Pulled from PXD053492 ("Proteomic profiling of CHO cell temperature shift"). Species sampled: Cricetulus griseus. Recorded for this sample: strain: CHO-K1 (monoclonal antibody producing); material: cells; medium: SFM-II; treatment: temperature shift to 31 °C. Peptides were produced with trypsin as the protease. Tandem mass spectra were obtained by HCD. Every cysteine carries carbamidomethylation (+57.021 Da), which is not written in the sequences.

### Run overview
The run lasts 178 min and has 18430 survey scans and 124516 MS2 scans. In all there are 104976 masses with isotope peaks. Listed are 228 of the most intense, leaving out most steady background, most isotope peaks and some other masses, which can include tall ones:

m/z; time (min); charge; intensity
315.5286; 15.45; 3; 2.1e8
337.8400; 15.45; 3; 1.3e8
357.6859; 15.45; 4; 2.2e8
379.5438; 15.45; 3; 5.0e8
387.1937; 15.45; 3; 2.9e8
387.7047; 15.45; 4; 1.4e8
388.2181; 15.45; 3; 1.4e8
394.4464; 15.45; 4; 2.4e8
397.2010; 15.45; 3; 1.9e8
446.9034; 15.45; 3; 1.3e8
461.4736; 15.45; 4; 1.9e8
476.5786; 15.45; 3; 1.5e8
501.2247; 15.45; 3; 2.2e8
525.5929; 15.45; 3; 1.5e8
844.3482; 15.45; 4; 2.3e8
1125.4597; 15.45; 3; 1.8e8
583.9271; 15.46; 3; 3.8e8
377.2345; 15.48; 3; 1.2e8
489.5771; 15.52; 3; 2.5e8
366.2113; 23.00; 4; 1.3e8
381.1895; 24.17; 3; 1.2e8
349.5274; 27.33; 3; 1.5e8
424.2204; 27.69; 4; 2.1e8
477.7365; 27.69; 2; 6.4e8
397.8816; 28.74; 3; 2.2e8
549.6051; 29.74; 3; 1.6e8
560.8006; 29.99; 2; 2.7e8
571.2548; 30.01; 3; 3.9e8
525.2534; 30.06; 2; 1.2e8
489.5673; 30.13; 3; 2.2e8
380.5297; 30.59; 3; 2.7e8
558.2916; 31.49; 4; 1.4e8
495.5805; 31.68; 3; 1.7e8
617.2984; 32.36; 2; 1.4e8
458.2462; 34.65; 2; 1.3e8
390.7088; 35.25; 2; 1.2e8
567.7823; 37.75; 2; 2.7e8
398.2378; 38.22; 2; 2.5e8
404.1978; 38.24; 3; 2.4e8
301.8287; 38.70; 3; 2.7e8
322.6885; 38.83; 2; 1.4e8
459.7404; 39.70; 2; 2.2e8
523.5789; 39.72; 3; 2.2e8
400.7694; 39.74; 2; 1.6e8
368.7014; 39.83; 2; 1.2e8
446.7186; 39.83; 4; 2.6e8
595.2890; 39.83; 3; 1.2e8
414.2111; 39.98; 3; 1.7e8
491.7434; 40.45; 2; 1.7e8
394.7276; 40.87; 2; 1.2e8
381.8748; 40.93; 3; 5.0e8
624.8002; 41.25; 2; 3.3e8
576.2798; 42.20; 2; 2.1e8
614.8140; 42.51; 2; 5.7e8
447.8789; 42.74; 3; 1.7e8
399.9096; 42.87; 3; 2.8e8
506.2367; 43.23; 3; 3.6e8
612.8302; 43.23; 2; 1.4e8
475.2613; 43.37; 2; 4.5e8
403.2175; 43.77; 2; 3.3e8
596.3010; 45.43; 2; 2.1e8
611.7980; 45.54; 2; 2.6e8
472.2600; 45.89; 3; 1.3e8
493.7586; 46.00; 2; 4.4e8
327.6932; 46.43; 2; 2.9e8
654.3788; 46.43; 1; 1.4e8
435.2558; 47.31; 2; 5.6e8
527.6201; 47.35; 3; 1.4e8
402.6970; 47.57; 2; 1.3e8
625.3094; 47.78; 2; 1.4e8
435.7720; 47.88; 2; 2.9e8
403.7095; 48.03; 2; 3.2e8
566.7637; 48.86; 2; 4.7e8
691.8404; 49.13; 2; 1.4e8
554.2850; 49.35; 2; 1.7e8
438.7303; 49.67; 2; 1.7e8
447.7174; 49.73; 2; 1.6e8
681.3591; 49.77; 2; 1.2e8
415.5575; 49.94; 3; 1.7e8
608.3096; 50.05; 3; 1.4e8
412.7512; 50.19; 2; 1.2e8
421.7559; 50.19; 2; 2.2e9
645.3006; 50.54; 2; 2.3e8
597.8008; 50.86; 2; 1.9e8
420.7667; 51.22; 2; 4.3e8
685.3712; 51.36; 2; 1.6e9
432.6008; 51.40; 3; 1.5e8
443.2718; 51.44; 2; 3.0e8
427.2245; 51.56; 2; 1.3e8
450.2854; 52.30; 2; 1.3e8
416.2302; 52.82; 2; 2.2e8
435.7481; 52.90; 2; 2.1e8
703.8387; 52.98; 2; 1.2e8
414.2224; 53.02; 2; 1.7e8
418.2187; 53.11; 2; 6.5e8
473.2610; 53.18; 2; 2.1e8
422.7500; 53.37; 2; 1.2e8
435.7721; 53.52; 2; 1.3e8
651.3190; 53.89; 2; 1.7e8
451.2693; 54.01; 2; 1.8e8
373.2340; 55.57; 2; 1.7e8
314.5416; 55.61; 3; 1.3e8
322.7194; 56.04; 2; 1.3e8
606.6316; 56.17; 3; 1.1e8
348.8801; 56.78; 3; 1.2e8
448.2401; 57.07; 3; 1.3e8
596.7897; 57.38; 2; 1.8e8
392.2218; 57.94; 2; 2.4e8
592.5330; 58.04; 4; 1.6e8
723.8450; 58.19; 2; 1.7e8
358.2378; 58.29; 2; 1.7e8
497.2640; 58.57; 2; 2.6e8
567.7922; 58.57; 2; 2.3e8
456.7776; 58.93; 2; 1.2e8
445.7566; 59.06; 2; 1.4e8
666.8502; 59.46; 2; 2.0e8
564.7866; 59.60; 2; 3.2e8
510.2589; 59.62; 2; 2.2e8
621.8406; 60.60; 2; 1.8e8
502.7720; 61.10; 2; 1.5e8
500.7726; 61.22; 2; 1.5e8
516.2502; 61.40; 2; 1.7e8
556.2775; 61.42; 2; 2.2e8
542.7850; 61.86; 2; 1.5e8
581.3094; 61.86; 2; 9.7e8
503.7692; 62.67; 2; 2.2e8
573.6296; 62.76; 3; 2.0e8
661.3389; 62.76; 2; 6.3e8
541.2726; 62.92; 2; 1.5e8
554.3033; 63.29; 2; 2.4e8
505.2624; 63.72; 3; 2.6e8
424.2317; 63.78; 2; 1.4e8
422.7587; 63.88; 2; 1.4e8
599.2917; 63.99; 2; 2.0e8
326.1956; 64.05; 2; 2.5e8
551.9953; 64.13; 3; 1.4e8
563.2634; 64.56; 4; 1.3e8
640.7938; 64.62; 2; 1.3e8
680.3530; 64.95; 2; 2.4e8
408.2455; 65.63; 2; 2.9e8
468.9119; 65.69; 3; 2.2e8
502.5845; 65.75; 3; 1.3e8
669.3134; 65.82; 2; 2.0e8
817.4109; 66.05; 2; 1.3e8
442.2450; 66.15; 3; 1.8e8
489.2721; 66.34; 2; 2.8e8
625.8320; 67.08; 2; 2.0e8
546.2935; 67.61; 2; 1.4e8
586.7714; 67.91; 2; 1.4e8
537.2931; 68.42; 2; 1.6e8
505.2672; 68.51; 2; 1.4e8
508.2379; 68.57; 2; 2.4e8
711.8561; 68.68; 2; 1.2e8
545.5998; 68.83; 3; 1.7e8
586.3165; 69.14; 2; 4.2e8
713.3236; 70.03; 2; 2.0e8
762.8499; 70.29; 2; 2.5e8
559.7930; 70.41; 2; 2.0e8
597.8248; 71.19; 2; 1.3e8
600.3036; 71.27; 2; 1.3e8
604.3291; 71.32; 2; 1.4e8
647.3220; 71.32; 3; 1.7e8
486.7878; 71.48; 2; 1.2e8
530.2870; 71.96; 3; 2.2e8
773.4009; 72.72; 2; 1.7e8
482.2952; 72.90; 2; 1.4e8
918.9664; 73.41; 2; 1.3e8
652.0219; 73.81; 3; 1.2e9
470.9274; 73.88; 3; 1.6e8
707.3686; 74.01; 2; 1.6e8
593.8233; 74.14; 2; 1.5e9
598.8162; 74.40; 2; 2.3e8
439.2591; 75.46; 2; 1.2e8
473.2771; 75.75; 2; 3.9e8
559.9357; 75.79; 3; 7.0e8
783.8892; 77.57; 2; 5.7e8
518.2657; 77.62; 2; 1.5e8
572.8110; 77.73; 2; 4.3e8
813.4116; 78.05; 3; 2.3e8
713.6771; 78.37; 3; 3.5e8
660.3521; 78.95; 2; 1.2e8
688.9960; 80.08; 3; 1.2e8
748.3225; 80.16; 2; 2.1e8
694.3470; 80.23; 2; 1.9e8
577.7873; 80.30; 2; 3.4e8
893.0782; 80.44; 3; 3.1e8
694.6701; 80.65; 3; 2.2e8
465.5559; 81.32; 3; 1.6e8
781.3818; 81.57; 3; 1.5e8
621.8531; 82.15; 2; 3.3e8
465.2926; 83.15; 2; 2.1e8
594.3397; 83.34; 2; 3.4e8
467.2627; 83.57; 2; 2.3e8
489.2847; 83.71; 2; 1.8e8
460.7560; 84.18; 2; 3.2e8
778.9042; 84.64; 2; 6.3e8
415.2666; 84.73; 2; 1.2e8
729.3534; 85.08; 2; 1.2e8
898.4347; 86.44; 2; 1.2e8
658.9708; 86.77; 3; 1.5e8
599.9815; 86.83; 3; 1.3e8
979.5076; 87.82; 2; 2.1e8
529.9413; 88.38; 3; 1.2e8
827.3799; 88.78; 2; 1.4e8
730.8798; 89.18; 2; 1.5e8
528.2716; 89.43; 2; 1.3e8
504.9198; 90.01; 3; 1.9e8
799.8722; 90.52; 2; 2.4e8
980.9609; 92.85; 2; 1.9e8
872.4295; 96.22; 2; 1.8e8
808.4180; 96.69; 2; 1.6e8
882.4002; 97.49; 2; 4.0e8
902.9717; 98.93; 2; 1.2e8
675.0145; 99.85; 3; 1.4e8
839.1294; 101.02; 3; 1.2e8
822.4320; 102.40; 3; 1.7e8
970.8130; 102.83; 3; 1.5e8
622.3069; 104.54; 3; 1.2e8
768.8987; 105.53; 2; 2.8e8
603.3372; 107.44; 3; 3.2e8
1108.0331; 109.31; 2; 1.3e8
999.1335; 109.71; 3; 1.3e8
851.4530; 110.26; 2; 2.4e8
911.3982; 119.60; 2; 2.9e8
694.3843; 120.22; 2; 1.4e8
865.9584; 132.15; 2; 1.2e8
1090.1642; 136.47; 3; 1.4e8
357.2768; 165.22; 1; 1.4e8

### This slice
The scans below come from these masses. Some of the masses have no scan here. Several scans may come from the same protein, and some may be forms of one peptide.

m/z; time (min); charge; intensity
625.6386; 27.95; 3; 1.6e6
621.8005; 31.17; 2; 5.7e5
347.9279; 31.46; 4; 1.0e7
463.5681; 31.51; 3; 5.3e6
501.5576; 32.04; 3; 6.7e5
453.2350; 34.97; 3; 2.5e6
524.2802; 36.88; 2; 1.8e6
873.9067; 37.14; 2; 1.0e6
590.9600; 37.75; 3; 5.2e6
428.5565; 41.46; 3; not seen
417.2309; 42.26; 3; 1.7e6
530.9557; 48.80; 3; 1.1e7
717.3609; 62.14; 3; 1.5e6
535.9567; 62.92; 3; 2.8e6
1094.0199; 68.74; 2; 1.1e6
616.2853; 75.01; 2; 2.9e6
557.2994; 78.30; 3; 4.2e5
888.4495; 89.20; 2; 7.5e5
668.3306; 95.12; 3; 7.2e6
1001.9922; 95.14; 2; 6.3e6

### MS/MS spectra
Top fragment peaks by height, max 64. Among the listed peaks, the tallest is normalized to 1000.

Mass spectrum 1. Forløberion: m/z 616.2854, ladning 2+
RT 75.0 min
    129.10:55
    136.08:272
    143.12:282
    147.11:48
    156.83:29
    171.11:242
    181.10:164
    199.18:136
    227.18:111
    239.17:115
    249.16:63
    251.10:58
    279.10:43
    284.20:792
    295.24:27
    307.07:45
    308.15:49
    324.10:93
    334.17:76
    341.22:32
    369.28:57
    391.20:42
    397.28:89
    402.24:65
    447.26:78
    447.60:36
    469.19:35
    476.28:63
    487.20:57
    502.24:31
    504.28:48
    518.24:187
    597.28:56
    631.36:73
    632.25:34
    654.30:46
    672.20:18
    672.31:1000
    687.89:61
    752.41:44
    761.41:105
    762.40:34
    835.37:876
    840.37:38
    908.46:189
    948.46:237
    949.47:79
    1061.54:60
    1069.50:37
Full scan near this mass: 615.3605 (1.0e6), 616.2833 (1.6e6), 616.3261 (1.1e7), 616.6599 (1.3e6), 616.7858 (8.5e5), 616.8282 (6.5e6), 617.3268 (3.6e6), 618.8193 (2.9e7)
Call: YCFGVEDTLK (0.75)
From: Eukaryotic peptide chain release factor subunit 1 (Etf1, A0A9J7FC62), if the peptide is right
Ions assigned:
129.10	y1-H2O
136.08	imm(Y)
147.11	y1
324.10	b2
476.28	y4
761.41	y7
908.46	y8
Apparently also in the isolation window: GILLYGPPGCGK, charge 2, m/z 616.33; its peaks: b2 171.11, b3 284.20, b4 397.28, y5 518.24, y7 672.31, y8 835.37, y9 948.46, y10 1061.54

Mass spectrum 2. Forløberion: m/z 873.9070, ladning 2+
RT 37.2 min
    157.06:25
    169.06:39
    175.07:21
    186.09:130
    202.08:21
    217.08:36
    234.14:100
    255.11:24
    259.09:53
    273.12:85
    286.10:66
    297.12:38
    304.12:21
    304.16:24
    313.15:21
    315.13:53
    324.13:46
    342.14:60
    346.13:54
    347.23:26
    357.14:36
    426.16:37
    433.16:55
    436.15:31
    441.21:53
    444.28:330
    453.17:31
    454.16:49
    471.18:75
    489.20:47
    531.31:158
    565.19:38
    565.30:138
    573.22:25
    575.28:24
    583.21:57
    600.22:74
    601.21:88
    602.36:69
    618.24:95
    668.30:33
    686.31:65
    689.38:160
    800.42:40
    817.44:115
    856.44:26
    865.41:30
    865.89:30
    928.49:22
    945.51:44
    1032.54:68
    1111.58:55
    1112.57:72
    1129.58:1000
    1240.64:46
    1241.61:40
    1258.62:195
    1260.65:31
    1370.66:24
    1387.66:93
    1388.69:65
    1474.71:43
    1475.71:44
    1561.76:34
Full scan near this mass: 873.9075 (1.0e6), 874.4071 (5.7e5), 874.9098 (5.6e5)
Call: ANSSEEPSQQSASPLSK (0.99)
From: PDZ and LIM domain 5 (Pdlim5, A0A8C2N3Z8)
Ions assigned:
157.06	internal SS-H2O
169.06	b2-NH3
175.07	internal SS
186.09	b2
217.08	internal SE
234.14	y2
255.11	b3-H2O
259.09	internal EE
273.12	b3
286.10	internal SSE-H2O
304.12	internal SSE
313.15	internal PSQ
342.14	b4-H2O
346.13	internal SEE
347.23	y3
433.16	internal SSEE
441.21	internal PSQQ
444.28	y4
471.18	b5-H2O
489.20	b5
531.31	y5
565.30	y11 2+
600.22	b6-H2O
601.21	b6-NH3
602.36	y6
618.24	b6
689.38	y7
800.42	y8-NH3
817.44	y8
865.41	precursor-NH3 2+
928.49	y9-NH3
945.51	y9
1032.54	y10
1111.58	y11-H2O
1112.57	y11-NH3
1129.58	y11
1240.64	y12-H2O
1241.61	y12-NH3
1258.62	y12
1370.66	y13-NH3
1387.66	y13
1474.71	y14
1475.71	y14 isotope
1561.76	y15

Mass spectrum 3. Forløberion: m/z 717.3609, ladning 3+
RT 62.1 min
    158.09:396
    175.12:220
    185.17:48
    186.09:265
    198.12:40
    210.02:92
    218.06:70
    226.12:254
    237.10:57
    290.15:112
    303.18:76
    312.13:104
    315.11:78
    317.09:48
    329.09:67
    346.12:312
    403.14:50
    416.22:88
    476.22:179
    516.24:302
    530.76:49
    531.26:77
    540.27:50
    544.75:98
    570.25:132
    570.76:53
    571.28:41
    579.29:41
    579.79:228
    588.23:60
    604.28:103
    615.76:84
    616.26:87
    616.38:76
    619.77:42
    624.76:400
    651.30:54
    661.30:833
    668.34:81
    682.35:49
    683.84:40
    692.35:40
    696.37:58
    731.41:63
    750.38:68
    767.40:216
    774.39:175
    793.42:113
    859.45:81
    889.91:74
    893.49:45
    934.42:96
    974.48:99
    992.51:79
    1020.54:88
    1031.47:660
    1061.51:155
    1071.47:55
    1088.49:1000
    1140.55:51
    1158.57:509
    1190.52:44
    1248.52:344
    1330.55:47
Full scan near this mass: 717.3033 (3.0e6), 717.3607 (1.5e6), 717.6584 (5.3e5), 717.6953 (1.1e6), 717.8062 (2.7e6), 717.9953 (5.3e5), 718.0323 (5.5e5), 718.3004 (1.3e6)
Call: VPANSAVGAPQPSDQDTLVQR (0.99)
From: PDZ and LIM domain 5 (Pdlim5, A0A8C2N3Z8)
Ions assigned:
158.09	y1-NH3
175.12	y1
226.12	internal GAP
303.18	y2
531.26	y9 2+
540.27	b6
571.28	y10-NH3 2+
579.79	y10 2+
616.38	y5
683.84	y12-NH3 2+
692.35	y12 2+
696.37	b8
731.41	y6
750.38	b9-NH3
767.40	b9
859.45	y7
974.48	y8
992.51	b11
1061.51	y9
1140.55	y10-H2O
1158.57	y10

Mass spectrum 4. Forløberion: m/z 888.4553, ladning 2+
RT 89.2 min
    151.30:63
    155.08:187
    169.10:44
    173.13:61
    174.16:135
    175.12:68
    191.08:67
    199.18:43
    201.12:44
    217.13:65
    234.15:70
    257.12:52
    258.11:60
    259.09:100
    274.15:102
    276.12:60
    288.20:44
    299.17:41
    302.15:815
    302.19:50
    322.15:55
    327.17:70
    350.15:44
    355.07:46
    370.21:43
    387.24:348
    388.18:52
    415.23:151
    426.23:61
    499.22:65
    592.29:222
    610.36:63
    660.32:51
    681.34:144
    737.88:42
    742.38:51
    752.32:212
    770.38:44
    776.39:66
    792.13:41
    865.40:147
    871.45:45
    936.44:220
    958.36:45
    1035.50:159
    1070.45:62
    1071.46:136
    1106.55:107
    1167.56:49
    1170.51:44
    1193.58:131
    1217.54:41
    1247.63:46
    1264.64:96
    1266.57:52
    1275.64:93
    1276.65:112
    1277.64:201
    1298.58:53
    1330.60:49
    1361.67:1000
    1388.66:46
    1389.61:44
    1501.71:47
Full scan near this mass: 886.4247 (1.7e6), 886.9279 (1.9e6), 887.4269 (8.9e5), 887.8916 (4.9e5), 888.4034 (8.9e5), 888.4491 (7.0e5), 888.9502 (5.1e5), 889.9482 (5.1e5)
Call: GPFLPASAVALCPSSSSK (0.90)
From: FAST kinase domain-containing protein 4 (Tbrg4, G3HMC7)
Ions assigned:
155.08	b2
169.10	internal PA
234.15	y2
274.15	a3
302.15	b3
327.17	internal PASA
387.24	a4
415.23	b4
426.23	internal PASAV
592.29	y6
681.34	y14 2+
737.88	y15 2+
752.32	y7
865.40	y8
936.44	y9
1035.50	y10
1106.55	y11
1193.58	y12
1361.67	y14

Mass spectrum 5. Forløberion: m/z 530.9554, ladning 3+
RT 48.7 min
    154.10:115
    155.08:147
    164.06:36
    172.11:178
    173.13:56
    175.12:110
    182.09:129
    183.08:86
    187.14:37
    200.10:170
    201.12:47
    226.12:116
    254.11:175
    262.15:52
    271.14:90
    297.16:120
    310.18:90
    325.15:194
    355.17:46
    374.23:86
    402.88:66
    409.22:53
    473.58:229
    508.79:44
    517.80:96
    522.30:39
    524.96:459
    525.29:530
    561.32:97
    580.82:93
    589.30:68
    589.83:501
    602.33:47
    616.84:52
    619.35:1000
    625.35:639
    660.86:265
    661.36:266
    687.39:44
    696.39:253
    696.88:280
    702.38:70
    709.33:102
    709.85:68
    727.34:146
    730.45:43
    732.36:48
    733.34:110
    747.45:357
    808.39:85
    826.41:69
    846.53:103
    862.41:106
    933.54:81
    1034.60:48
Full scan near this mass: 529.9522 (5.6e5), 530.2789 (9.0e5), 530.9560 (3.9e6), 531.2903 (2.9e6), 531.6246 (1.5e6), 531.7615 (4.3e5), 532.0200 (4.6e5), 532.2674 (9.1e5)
Call: QAAAAGSTSVKPIFSR (0.99)
From: NADH dehydrogenase [ubiquinone] 1 alpha subcomplex subunit 6 (Ndufa6, G3I0F4)
Ions assigned:
172.11	a2
175.12	y1
182.09	b2-H2O
183.08	b2-NH3
200.10	b2
254.11	b3-NH3
262.15	y2
271.14	b3
310.18	y5 2+
325.15	b4-NH3
374.23	y6 2+
409.22	y3
508.79	y9-H2O 2+
517.80	y9 2+
522.30	y4
524.96	precursor-H2O 3+
525.29	precursor-NH3 3+
561.32	y10 2+
580.82	y11-H2O 2+
589.83	y11 2+
602.33	y5-NH3
619.35	y5
625.35	y12 2+
660.86	y13 2+
661.36	y13 2+ isotope
687.39	y14-H2O 2+
696.39	y14 2+
696.88	y14 2+ isotope
727.34	b9-H2O
747.45	y6
826.41	b10-H2O
846.53	y7
933.54	y8
1034.60	y9

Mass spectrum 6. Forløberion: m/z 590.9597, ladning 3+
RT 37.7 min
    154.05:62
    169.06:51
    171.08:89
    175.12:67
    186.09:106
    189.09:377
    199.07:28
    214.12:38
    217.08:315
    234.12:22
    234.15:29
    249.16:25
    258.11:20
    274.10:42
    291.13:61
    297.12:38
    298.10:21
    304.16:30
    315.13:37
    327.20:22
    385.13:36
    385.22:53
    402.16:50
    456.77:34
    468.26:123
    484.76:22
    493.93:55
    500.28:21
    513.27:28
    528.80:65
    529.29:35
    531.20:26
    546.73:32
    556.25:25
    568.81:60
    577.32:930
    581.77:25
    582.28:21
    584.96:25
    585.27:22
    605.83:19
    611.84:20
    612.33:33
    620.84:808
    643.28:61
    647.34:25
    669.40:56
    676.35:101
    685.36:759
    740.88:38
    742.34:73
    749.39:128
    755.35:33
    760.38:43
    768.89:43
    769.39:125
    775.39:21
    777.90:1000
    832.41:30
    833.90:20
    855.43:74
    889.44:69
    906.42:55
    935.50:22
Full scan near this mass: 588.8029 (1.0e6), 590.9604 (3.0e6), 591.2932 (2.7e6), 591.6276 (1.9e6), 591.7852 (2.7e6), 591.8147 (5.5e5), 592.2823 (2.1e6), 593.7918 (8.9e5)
Call: SEGQESPGSSRPGVAGLR (0.99)
From: PDZ and LIM domain 5 (Pdlim5, A0A8C2N3Z8)
Ions assigned:
175.12	y1
186.09	internal GQ
189.09	a2
199.07	b2-H2O
217.08	b2
258.11	internal QE
274.10	b3
297.12	internal EGQ-H2O
315.13	internal EGQ
385.13	b4-NH3
402.16	b4
456.77	y9 2+
500.28	y10 2+
528.80	y11 2+
531.20	b5
568.81	y12-NH3 2+
577.32	y12 2+
584.96	precursor-H2O 3+
611.84	y13-H2O 2+
612.33	y13-NH3 2+
620.84	y13 2+
669.40	y7
676.35	y14-H2O 2+
685.36	y14 2+
740.88	y15-NH3 2+
742.34	b16 2+
749.39	y15 2+
768.89	y16-H2O 2+
769.39	y16-NH3 2+
777.90	y16 2+
833.90	y17-NH3 2+

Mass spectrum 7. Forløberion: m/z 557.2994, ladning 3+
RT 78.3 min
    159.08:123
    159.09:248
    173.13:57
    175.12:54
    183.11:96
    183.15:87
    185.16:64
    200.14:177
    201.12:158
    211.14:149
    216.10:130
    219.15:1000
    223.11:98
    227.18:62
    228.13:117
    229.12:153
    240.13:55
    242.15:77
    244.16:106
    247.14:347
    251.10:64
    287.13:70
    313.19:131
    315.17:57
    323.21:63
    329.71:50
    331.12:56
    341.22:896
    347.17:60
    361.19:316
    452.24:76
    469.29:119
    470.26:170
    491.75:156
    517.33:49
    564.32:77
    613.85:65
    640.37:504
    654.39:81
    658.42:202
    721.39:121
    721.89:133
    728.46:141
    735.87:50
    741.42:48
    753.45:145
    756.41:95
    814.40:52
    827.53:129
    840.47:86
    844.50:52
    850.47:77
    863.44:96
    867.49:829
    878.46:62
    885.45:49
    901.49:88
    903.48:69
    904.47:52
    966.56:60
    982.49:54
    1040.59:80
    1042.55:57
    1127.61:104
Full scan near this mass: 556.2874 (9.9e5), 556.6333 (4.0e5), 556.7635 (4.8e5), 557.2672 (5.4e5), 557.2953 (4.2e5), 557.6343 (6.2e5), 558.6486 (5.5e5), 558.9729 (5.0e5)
Call: IDSQVSSIWHGTLVK (0.90)
From: FAST kinase domain-containing protein 4 (Tbrg4, G3HMC7)
Ions assigned:
159.09	imm(W)
201.12	a2
229.12	b2
517.33	y5
564.32	y10 2+
613.85	y11 2+
654.39	y6
721.39	y13 2+
721.89	y13 2+ isotope
840.47	y7
1040.59	y9
1127.61	y10
Apparently also in the isolation window: FVNLGIEPPK, charge 2, m/z 557.31; its peaks: y2 244.16, b2 247.14, y3 341.22, b3 361.19, y6 640.37, y7 753.45, y8 867.49, y9 966.56

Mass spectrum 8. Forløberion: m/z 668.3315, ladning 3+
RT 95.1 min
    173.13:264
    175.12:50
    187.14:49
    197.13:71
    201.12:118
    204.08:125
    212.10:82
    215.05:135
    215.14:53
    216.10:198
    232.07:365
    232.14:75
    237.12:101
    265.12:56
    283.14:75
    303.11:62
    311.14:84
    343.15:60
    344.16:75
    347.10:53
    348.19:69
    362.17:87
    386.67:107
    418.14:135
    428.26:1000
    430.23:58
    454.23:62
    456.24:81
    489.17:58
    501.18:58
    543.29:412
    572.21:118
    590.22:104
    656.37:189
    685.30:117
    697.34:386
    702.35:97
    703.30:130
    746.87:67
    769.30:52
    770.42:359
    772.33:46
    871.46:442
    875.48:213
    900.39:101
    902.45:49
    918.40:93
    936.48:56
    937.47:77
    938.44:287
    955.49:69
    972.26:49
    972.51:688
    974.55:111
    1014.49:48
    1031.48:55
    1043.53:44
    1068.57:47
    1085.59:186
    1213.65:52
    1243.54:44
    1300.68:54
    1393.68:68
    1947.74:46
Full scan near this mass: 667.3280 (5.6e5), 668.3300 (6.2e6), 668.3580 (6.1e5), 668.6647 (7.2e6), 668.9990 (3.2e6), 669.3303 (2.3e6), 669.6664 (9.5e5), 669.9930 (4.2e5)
Call: ACADATLSQITTNIDPVGR (0.99)
From: a variant or close relative of Guanine nucleotide-binding protein G(I)/G(S)/G(T) subunit beta-1 (GNB1, Q6TMK6)
Ions assigned:
175.12	y1
187.14	internal TL-CO
197.13	internal PV
204.08	a2
215.14	internal TL
216.10	internal SQ
232.07	b2
232.14	y2
303.11	b3
347.10	internal CAD
418.14	b4
428.26	y4
430.23	internal TLSQ
489.17	b5
543.29	y5
572.21	b6-H2O
590.22	b6
656.37	y6
685.30	b7-H2O
703.30	b7
770.42	y7
772.33	b8-H2O
871.46	y8
900.39	b9-H2O
918.40	b9
955.49	y9-NH3
972.51	y9
1031.48	b10
1068.57	y10-NH3
1085.59	y10
1213.65	y11
1300.68	y12
Apparently also in the isolation window: SIFYVPETKPSMFDVSR, charge 3, m/z 668.33; its peaks: b2 201.12, b3 348.19, b8 937.47, y8 938.44, y12 1393.68

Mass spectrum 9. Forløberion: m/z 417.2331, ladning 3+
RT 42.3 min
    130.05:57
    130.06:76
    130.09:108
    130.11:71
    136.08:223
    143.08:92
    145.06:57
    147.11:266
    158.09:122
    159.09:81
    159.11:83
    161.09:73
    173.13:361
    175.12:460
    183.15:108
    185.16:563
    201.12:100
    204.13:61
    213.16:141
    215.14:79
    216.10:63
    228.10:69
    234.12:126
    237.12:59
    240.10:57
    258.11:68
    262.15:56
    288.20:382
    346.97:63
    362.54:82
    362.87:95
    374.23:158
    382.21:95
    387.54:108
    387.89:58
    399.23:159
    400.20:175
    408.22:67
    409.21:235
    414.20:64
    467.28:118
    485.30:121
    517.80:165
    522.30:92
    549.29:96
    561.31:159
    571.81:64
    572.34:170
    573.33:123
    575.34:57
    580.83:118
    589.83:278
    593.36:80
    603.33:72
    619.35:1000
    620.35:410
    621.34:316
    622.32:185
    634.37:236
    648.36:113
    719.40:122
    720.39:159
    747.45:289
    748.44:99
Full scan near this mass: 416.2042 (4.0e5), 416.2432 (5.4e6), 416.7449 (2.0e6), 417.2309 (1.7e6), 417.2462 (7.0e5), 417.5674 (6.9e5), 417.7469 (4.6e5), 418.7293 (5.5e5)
Relative to scan 5, this peptide measures about 341.17 Da lighter. The peaks in common include scan 5's y3, y4, y5, y6, y6 2+, y9 2+, y10 2+ and y11 2+.
Call: AGSTSVKPIFSR (0.99)
From: NADH dehydrogenase [ubiquinone] 1 alpha subcomplex subunit 6 (Ndufa6, G3I0F4)
Ions assigned:
158.09	y1-NH3
175.12	y1
216.10	b3
262.15	y2
374.23	y6 2+
409.21	y3
467.28	y8 2+
517.80	y9 2+
522.30	y4
561.31	y10 2+
580.83	y11-H2O 2+
589.83	y11 2+
619.35	y5
747.45	y6

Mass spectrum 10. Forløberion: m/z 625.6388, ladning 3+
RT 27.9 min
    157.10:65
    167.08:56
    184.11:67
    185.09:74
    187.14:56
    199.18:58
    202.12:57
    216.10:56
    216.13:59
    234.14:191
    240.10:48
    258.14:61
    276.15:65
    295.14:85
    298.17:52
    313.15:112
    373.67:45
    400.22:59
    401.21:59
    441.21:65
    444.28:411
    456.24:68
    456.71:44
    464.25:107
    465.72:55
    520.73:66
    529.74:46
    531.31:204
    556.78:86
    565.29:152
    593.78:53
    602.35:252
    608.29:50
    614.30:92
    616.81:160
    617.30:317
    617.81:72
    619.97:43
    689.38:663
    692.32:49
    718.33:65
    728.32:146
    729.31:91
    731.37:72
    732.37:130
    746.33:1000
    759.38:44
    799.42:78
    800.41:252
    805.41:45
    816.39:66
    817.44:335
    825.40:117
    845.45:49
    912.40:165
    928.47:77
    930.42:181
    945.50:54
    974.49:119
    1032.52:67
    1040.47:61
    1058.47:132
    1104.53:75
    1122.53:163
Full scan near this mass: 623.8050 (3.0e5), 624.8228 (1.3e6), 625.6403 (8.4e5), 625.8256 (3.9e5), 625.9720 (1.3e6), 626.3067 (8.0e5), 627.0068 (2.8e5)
Against scan 2, the neutral mass is about 128.10 Da heavier. The peaks in common include that scan's y4, y5, y6, y7, y8, y9, y10 and y11 2+. Moved by the same mass: that scan's b3 to 401.21 (b4 here), b5 to 617.30 (b6 here), b6 to 746.33 (b7 here).
Call: KANSSEEPSQQSASPLSK (0.99)
From: PDZ and LIM domain 5 (Pdlim5, A0A8C2N3Z8)
Ions assigned:
157.10	internal PS-CO
167.08	internal PS-H2O
185.09	internal PS
216.10	internal SQ
216.13	y2-H2O
234.14	y2
295.14	internal PSQ-H2O
298.17	internal SPL
313.15	internal PSQ
373.67	b7 2+
400.22	y8-H2O 2+
401.21	b4
441.21	internal PSQQ
444.28	y4
456.71	b9-H2O 2+
464.25	y9-H2O 2+
465.72	b9 2+
520.73	b10-H2O 2+
529.74	b10 2+
531.31	y5
556.78	y11-NH3 2+
565.29	y11 2+
593.78	b11 2+
602.35	y6
617.30	b6
619.97	precursor-NH3 3+
689.38	y7
718.33	a7
728.32	b7-H2O
729.31	b7-NH3
746.33	b7
799.42	y8-H2O
800.41	y8-NH3
817.44	y8
912.40	b9-H2O
928.47	y9-NH3
930.42	b9
945.50	y9
1032.52	y10
1040.47	b10-H2O
1058.47	b10

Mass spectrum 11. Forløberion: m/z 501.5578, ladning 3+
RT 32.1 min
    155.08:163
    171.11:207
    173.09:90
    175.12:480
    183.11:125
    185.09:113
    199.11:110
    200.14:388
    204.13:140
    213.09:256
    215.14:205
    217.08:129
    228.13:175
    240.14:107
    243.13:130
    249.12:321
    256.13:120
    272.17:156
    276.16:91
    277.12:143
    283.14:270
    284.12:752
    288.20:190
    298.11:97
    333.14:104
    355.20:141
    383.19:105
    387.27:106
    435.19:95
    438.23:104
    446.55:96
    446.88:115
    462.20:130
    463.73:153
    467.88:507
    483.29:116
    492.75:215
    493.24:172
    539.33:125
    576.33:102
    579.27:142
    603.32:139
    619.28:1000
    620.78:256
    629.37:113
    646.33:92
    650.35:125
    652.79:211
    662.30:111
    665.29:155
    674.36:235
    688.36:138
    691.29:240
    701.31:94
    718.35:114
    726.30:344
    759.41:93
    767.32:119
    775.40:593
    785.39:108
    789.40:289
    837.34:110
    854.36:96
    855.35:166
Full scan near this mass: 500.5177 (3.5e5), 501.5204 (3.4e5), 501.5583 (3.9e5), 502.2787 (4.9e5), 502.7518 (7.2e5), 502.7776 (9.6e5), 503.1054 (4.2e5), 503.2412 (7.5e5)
Call: TPM(ox)CAHCNQVIR (0.99)
From: PDZ and LIM domain 5 (Pdlim5, A0A8C2N3Z8)
Ions assigned:
171.11	a2
175.12	y1
199.11	b2
288.20	y2
387.27	y3
463.73	y7 2+
467.88	y11 3+
579.27	y9 2+
620.78	y10-CH4SO 2+
629.37	y5
652.79	y10 2+
701.31	y11 2+
789.40	y6
Apparently also in the isolation window: DPAVPTGGCK, charge 2, m/z 501.24; its peaks: b2 213.09, b3 284.12, b4 383.19, y6 619.28, y7 718.35

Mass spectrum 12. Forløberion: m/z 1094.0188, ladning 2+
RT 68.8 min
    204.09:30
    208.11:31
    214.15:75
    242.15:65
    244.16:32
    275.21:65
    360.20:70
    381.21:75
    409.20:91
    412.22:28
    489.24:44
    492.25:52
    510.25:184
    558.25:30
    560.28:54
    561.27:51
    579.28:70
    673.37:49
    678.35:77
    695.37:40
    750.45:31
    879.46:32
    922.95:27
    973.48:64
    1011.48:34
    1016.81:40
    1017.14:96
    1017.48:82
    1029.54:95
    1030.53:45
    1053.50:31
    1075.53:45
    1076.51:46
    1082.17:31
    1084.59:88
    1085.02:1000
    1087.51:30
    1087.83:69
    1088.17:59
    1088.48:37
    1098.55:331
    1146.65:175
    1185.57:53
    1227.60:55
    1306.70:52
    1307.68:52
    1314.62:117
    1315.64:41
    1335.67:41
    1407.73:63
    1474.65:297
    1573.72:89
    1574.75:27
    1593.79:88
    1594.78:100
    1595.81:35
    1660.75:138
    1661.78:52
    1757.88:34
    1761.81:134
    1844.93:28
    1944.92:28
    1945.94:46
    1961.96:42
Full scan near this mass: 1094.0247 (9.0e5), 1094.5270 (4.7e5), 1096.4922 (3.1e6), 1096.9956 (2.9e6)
Call: QPTVTSVCSEPAQELAEGQR (0.99)
From: PDZ and LIM domain 5 (Pdlim5, A0A8C2N3Z8)
Ions assigned:
208.11	b2-H2O
360.20	y3
409.20	b4-NH3
489.24	y4
510.25	b5-NH3
560.28	y5
673.37	y6
695.37	b7-H2O
1085.02	precursor-H2O 2+
1098.55	y10
1227.60	y11
1314.62	y12
1474.65	y13
1573.72	y14
1660.75	y15
1761.81	y16
1944.92	y18-NH3
1961.96	y18

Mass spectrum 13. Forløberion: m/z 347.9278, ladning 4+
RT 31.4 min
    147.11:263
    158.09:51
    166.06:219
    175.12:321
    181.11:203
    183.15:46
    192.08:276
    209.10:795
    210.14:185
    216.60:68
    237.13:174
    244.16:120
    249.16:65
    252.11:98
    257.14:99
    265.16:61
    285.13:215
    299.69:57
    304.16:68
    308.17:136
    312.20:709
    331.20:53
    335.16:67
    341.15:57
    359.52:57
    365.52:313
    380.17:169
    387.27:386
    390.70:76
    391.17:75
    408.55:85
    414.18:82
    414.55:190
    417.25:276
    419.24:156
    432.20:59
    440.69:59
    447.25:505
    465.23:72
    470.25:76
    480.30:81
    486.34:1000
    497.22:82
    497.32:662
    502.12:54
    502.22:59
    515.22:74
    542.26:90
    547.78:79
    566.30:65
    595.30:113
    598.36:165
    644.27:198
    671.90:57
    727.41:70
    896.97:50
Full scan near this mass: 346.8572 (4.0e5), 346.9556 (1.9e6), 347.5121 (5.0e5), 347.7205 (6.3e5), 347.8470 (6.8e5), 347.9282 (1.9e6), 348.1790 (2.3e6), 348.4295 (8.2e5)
Call: FFHETETPRPK (0.99)
From: NADH dehydrogenase [ubiquinone] 1 alpha subcomplex subunit 6 (Ndufa6, G3I0F4)
Ions assigned:
147.11	y1
216.60	b3 2+
244.16	y2
249.16	y4 2+
299.69	y5 2+
365.52	y9 3+
414.18	internal FHE
414.55	y10 3+
432.20	b3
470.25	y8-H2O 2+
497.32	y4
515.22	internal FHET
547.78	y9 2+
598.36	y5
727.41	y6

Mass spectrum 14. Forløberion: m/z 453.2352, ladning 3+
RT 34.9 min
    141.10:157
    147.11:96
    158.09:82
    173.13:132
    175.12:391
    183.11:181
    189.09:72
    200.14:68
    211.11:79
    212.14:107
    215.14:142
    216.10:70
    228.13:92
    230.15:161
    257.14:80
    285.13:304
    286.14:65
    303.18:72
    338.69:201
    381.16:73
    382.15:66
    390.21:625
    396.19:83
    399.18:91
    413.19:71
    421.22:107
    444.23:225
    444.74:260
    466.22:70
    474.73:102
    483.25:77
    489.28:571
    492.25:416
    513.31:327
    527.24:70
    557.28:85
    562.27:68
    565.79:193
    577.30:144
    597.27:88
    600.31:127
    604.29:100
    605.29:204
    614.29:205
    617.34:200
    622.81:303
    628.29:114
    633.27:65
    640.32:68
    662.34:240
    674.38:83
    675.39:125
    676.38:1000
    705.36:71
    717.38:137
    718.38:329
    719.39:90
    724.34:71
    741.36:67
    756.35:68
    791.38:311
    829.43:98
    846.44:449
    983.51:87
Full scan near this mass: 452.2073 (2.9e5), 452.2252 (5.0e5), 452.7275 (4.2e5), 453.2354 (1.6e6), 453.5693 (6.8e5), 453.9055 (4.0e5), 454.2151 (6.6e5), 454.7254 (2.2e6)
Call: LNFHQTQVSQR (0.99)
From: FAST kinase domain-containing protein 4 (Tbrg4, G3HMC7)
Ions assigned:
158.09	y1-NH3
175.12	y1
200.14	a2
211.11	b2-NH3
216.10	internal SQ
228.13	b2
257.14	internal FH-CO
285.13	internal FH
303.18	y2
390.21	y3
399.18	internal NFH
413.19	internal FHQ
483.25	y8-H2O 2+
489.28	y4
492.25	y8 2+
527.24	internal NFHQ
557.28	y9-NH3 2+
565.79	y9 2+
600.31	y5-NH3
614.29	y10-NH3 2+
617.34	y5
622.81	y10 2+
640.32	b5
718.38	y6
724.34	b6-NH3
741.36	b6
829.43	y7-NH3
846.44	y7
983.51	y8

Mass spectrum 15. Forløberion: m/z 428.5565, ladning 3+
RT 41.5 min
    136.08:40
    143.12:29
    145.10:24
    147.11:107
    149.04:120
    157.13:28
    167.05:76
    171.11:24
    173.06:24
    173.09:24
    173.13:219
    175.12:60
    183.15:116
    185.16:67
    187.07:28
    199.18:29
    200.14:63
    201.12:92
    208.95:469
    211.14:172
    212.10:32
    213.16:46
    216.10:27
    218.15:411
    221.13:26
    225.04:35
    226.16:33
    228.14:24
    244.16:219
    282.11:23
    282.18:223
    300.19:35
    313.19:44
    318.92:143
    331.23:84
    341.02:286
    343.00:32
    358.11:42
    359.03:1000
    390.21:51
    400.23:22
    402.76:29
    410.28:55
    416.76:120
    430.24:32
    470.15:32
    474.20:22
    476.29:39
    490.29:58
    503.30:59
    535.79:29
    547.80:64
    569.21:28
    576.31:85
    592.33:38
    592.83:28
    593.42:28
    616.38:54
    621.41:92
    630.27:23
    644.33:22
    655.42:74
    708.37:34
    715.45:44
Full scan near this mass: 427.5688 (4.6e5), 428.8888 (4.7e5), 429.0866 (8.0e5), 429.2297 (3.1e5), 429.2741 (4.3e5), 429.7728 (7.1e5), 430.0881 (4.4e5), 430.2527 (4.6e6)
Call: CGDHVVIINTR (0.70)
From: Large ribosomal subunit protein uL13m (Mrpl13, A0A8C2MFF2), if the peptide is right
Ions assigned:
175.12	y1
390.21	y3
470.15	b4
476.29	y8 2+
503.30	y4
569.21	b5
616.38	y5
715.45	y6

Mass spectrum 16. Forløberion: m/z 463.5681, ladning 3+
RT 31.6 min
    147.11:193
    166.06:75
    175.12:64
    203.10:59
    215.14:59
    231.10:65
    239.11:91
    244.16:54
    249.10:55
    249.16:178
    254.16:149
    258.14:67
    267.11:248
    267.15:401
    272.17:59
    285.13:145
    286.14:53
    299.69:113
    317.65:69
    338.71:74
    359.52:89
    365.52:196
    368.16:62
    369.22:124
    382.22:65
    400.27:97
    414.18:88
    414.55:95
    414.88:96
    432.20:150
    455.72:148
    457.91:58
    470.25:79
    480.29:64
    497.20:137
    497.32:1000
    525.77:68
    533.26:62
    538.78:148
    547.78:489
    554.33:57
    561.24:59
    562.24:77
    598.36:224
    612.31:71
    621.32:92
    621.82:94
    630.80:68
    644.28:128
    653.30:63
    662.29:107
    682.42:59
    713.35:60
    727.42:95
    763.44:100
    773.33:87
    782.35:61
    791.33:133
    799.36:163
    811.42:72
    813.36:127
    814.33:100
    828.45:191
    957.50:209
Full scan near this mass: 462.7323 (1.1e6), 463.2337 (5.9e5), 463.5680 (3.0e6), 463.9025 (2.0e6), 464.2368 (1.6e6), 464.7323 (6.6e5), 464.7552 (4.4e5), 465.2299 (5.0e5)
The same neutral mass as scan 13, in a different charge state and at about the same time. Recurring here: that scan's y4, y4 2+, y5, y5 2+, y6, y9 2+, y9 3+ and y10 3+.
Call: FFHETETPRPK (0.99)
From: NADH dehydrogenase [ubiquinone] 1 alpha subcomplex subunit 6 (Ndufa6, G3I0F4)
Ions assigned:
147.11	y1
203.10	internal ET-CO
231.10	internal ET
239.11	internal HE-CO
244.16	y2
249.10	internal HE-H2O
249.16	y4 2+
254.16	internal PR
267.11	internal HE
267.15	a2
285.13	internal FH
299.69	y5 2+
365.52	y9 3+
368.16	internal HET
400.27	y3
414.18	internal FHE
414.55	y10 3+
414.88	y10 3+ isotope
432.20	b3
470.25	y8-H2O 2+
480.29	y4-NH3
497.32	y4
538.78	y9-H2O 2+
547.78	y9 2+
561.24	b4
598.36	y5
612.31	y10-H2O 2+
621.32	y10 2+
621.82	y10 2+ isotope
644.28	b5-H2O
662.29	b5
727.42	y6
773.33	b6-H2O
791.33	b6
811.42	y7-NH3
828.45	y7
957.50	y8

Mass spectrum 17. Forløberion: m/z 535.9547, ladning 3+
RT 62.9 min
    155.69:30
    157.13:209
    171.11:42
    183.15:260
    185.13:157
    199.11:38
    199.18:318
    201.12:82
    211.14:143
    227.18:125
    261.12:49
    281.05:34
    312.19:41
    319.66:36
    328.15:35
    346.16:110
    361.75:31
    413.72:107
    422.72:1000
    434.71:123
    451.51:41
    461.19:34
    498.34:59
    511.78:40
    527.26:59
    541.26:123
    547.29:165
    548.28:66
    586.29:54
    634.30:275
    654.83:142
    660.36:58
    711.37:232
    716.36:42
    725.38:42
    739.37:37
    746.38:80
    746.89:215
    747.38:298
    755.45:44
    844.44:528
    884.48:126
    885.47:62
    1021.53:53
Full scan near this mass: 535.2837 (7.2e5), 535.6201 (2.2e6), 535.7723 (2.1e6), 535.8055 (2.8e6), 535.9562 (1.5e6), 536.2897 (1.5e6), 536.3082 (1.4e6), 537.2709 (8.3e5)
Call: LALSEAHEQEPLLR (0.99)
From: Thiamine-triphosphatase (Thtpa, A0A9J7J639)
Ions assigned:
157.13	a2
185.13	b2
498.34	y4
654.83	y11 2+
711.37	y12 2+
746.89	y13 2+
755.45	y6
884.48	y7
1021.53	y8

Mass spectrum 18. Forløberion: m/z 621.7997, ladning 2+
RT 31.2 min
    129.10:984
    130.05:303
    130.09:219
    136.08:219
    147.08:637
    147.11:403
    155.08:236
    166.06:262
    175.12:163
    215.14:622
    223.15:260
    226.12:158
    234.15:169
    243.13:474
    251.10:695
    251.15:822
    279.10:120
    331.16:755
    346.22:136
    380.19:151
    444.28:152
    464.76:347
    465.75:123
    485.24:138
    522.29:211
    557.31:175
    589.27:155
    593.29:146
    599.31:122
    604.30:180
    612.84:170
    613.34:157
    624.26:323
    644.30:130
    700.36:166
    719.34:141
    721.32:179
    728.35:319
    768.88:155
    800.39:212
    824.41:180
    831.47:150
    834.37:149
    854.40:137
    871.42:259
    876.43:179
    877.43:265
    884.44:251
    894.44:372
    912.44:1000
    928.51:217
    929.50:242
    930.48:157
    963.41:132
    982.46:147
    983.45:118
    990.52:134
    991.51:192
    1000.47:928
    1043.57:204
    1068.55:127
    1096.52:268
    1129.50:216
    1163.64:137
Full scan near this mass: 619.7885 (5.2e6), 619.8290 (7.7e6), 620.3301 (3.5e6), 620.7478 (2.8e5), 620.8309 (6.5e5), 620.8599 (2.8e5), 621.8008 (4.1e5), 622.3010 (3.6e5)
Call: LEEAREPSPSQ (0.99)
From: Vacuolar protein sorting-associated protein 13A isoform X4 (Vps13a, A0A9J7FLN3)
Ions assigned:
130.05	y1-NH3
147.08	y1
215.14	a2
243.13	b2
331.16	y3
599.31	b5
700.36	a6
728.35	b6
800.39	y7
854.40	y8-NH3
871.42	y8
884.44	a8
894.44	b8-H2O
912.44	b8
982.46	y9-H2O
1000.47	y9
1096.52	b10

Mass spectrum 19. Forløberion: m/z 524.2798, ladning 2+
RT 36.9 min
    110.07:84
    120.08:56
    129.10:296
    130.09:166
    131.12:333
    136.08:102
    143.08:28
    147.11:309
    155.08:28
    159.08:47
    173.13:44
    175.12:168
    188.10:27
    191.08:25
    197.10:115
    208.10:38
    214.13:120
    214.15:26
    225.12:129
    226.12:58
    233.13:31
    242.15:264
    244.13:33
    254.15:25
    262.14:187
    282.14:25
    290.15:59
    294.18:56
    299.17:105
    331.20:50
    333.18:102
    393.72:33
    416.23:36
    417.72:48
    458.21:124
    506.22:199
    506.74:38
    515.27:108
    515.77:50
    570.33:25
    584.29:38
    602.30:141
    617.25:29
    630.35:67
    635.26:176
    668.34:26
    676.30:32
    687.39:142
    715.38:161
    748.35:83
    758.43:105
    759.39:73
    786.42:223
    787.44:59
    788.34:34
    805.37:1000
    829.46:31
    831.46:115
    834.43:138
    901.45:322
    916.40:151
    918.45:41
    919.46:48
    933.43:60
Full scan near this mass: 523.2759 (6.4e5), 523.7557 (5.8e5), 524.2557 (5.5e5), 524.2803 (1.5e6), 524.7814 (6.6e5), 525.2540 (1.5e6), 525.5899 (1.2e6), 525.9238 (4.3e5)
Call: VQMRSDLAK (0.40)
From: Serine/threonine-protein kinase ATR (Atr, N0DNU5), if the peptide is right
Ions assigned:
129.10	y1-H2O
130.09	y1-NH3
147.11	y1
515.27	b4
515.77	precursor-NH3 2+
584.29	b5-H2O
602.30	b5
901.45	b8

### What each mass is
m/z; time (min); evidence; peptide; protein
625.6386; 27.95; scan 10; KANSSEEPSQQSASPLSK; Pdlim5
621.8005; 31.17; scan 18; LEEAREPSPSQ; Vps13a
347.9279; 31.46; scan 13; FFHETETPRPK; Ndufa6
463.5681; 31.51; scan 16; FFHETETPRPK; Ndufa6
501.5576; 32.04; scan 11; TPM(ox)CAHCNQVIR; Pdlim5
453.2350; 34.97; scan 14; LNFHQTQVSQR; Tbrg4
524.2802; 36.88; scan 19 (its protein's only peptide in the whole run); VQMRSDLAK (only a guess); Atr, if the peptide is right (rests on one peptide)
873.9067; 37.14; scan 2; ANSSEEPSQQSASPLSK; Pdlim5
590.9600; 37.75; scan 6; SEGQESPGSSRPGVAGLR; Pdlim5
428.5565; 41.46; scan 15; CGDHVVIINTR (uncertain); Mrpl13, if the peptide is right
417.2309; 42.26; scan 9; AGSTSVKPIFSR; Ndufa6
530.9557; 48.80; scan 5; QAAAAGSTSVKPIFSR; Ndufa6
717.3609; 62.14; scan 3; VPANSAVGAPQPSDQDTLVQR; Pdlim5
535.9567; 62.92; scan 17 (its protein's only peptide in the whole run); LALSEAHEQEPLLR; Thtpa (rests on one peptide)
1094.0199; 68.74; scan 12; QPTVTSVCSEPAQELAEGQR; Pdlim5
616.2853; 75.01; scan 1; YCFGVEDTLK (uncertain); Etf1, if the peptide is right
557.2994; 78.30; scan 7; IDSQVSSIWHGTLVK; Tbrg4
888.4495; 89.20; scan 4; GPFLPASAVALCPSSSSK; Tbrg4
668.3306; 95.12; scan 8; ACADATLSQITTNIDPVGR; a variant or close relative of GNB1
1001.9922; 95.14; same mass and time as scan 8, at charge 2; ACADATLSQITTNIDPVGR; a variant or close relative of GNB1

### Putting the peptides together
- Scans 2, 3, 6, 10, 11 and 12: 6 peptides of PDZ and LIM domain 5 (Pdlim5, A0A8C2N3Z8). These scans cover residues 206-225, 305-340, 383-403 and 413-424 of its 592 residues.
- Scans 4, 7 and 14: 3 peptides of FAST kinase domain-containing protein 4 (Tbrg4, G3HMC7). These scans cover residues 132-146, 303-313 and 468-485 of its 629 residues.
- Scans 5, 9, 13 and 16: 3 peptides of NADH dehydrogenase [ubiquinone] 1 alpha subcomplex subunit 6 (Ndufa6, G3I0F4). These scans cover residues 8-23 and 106-116 of its 128 residues.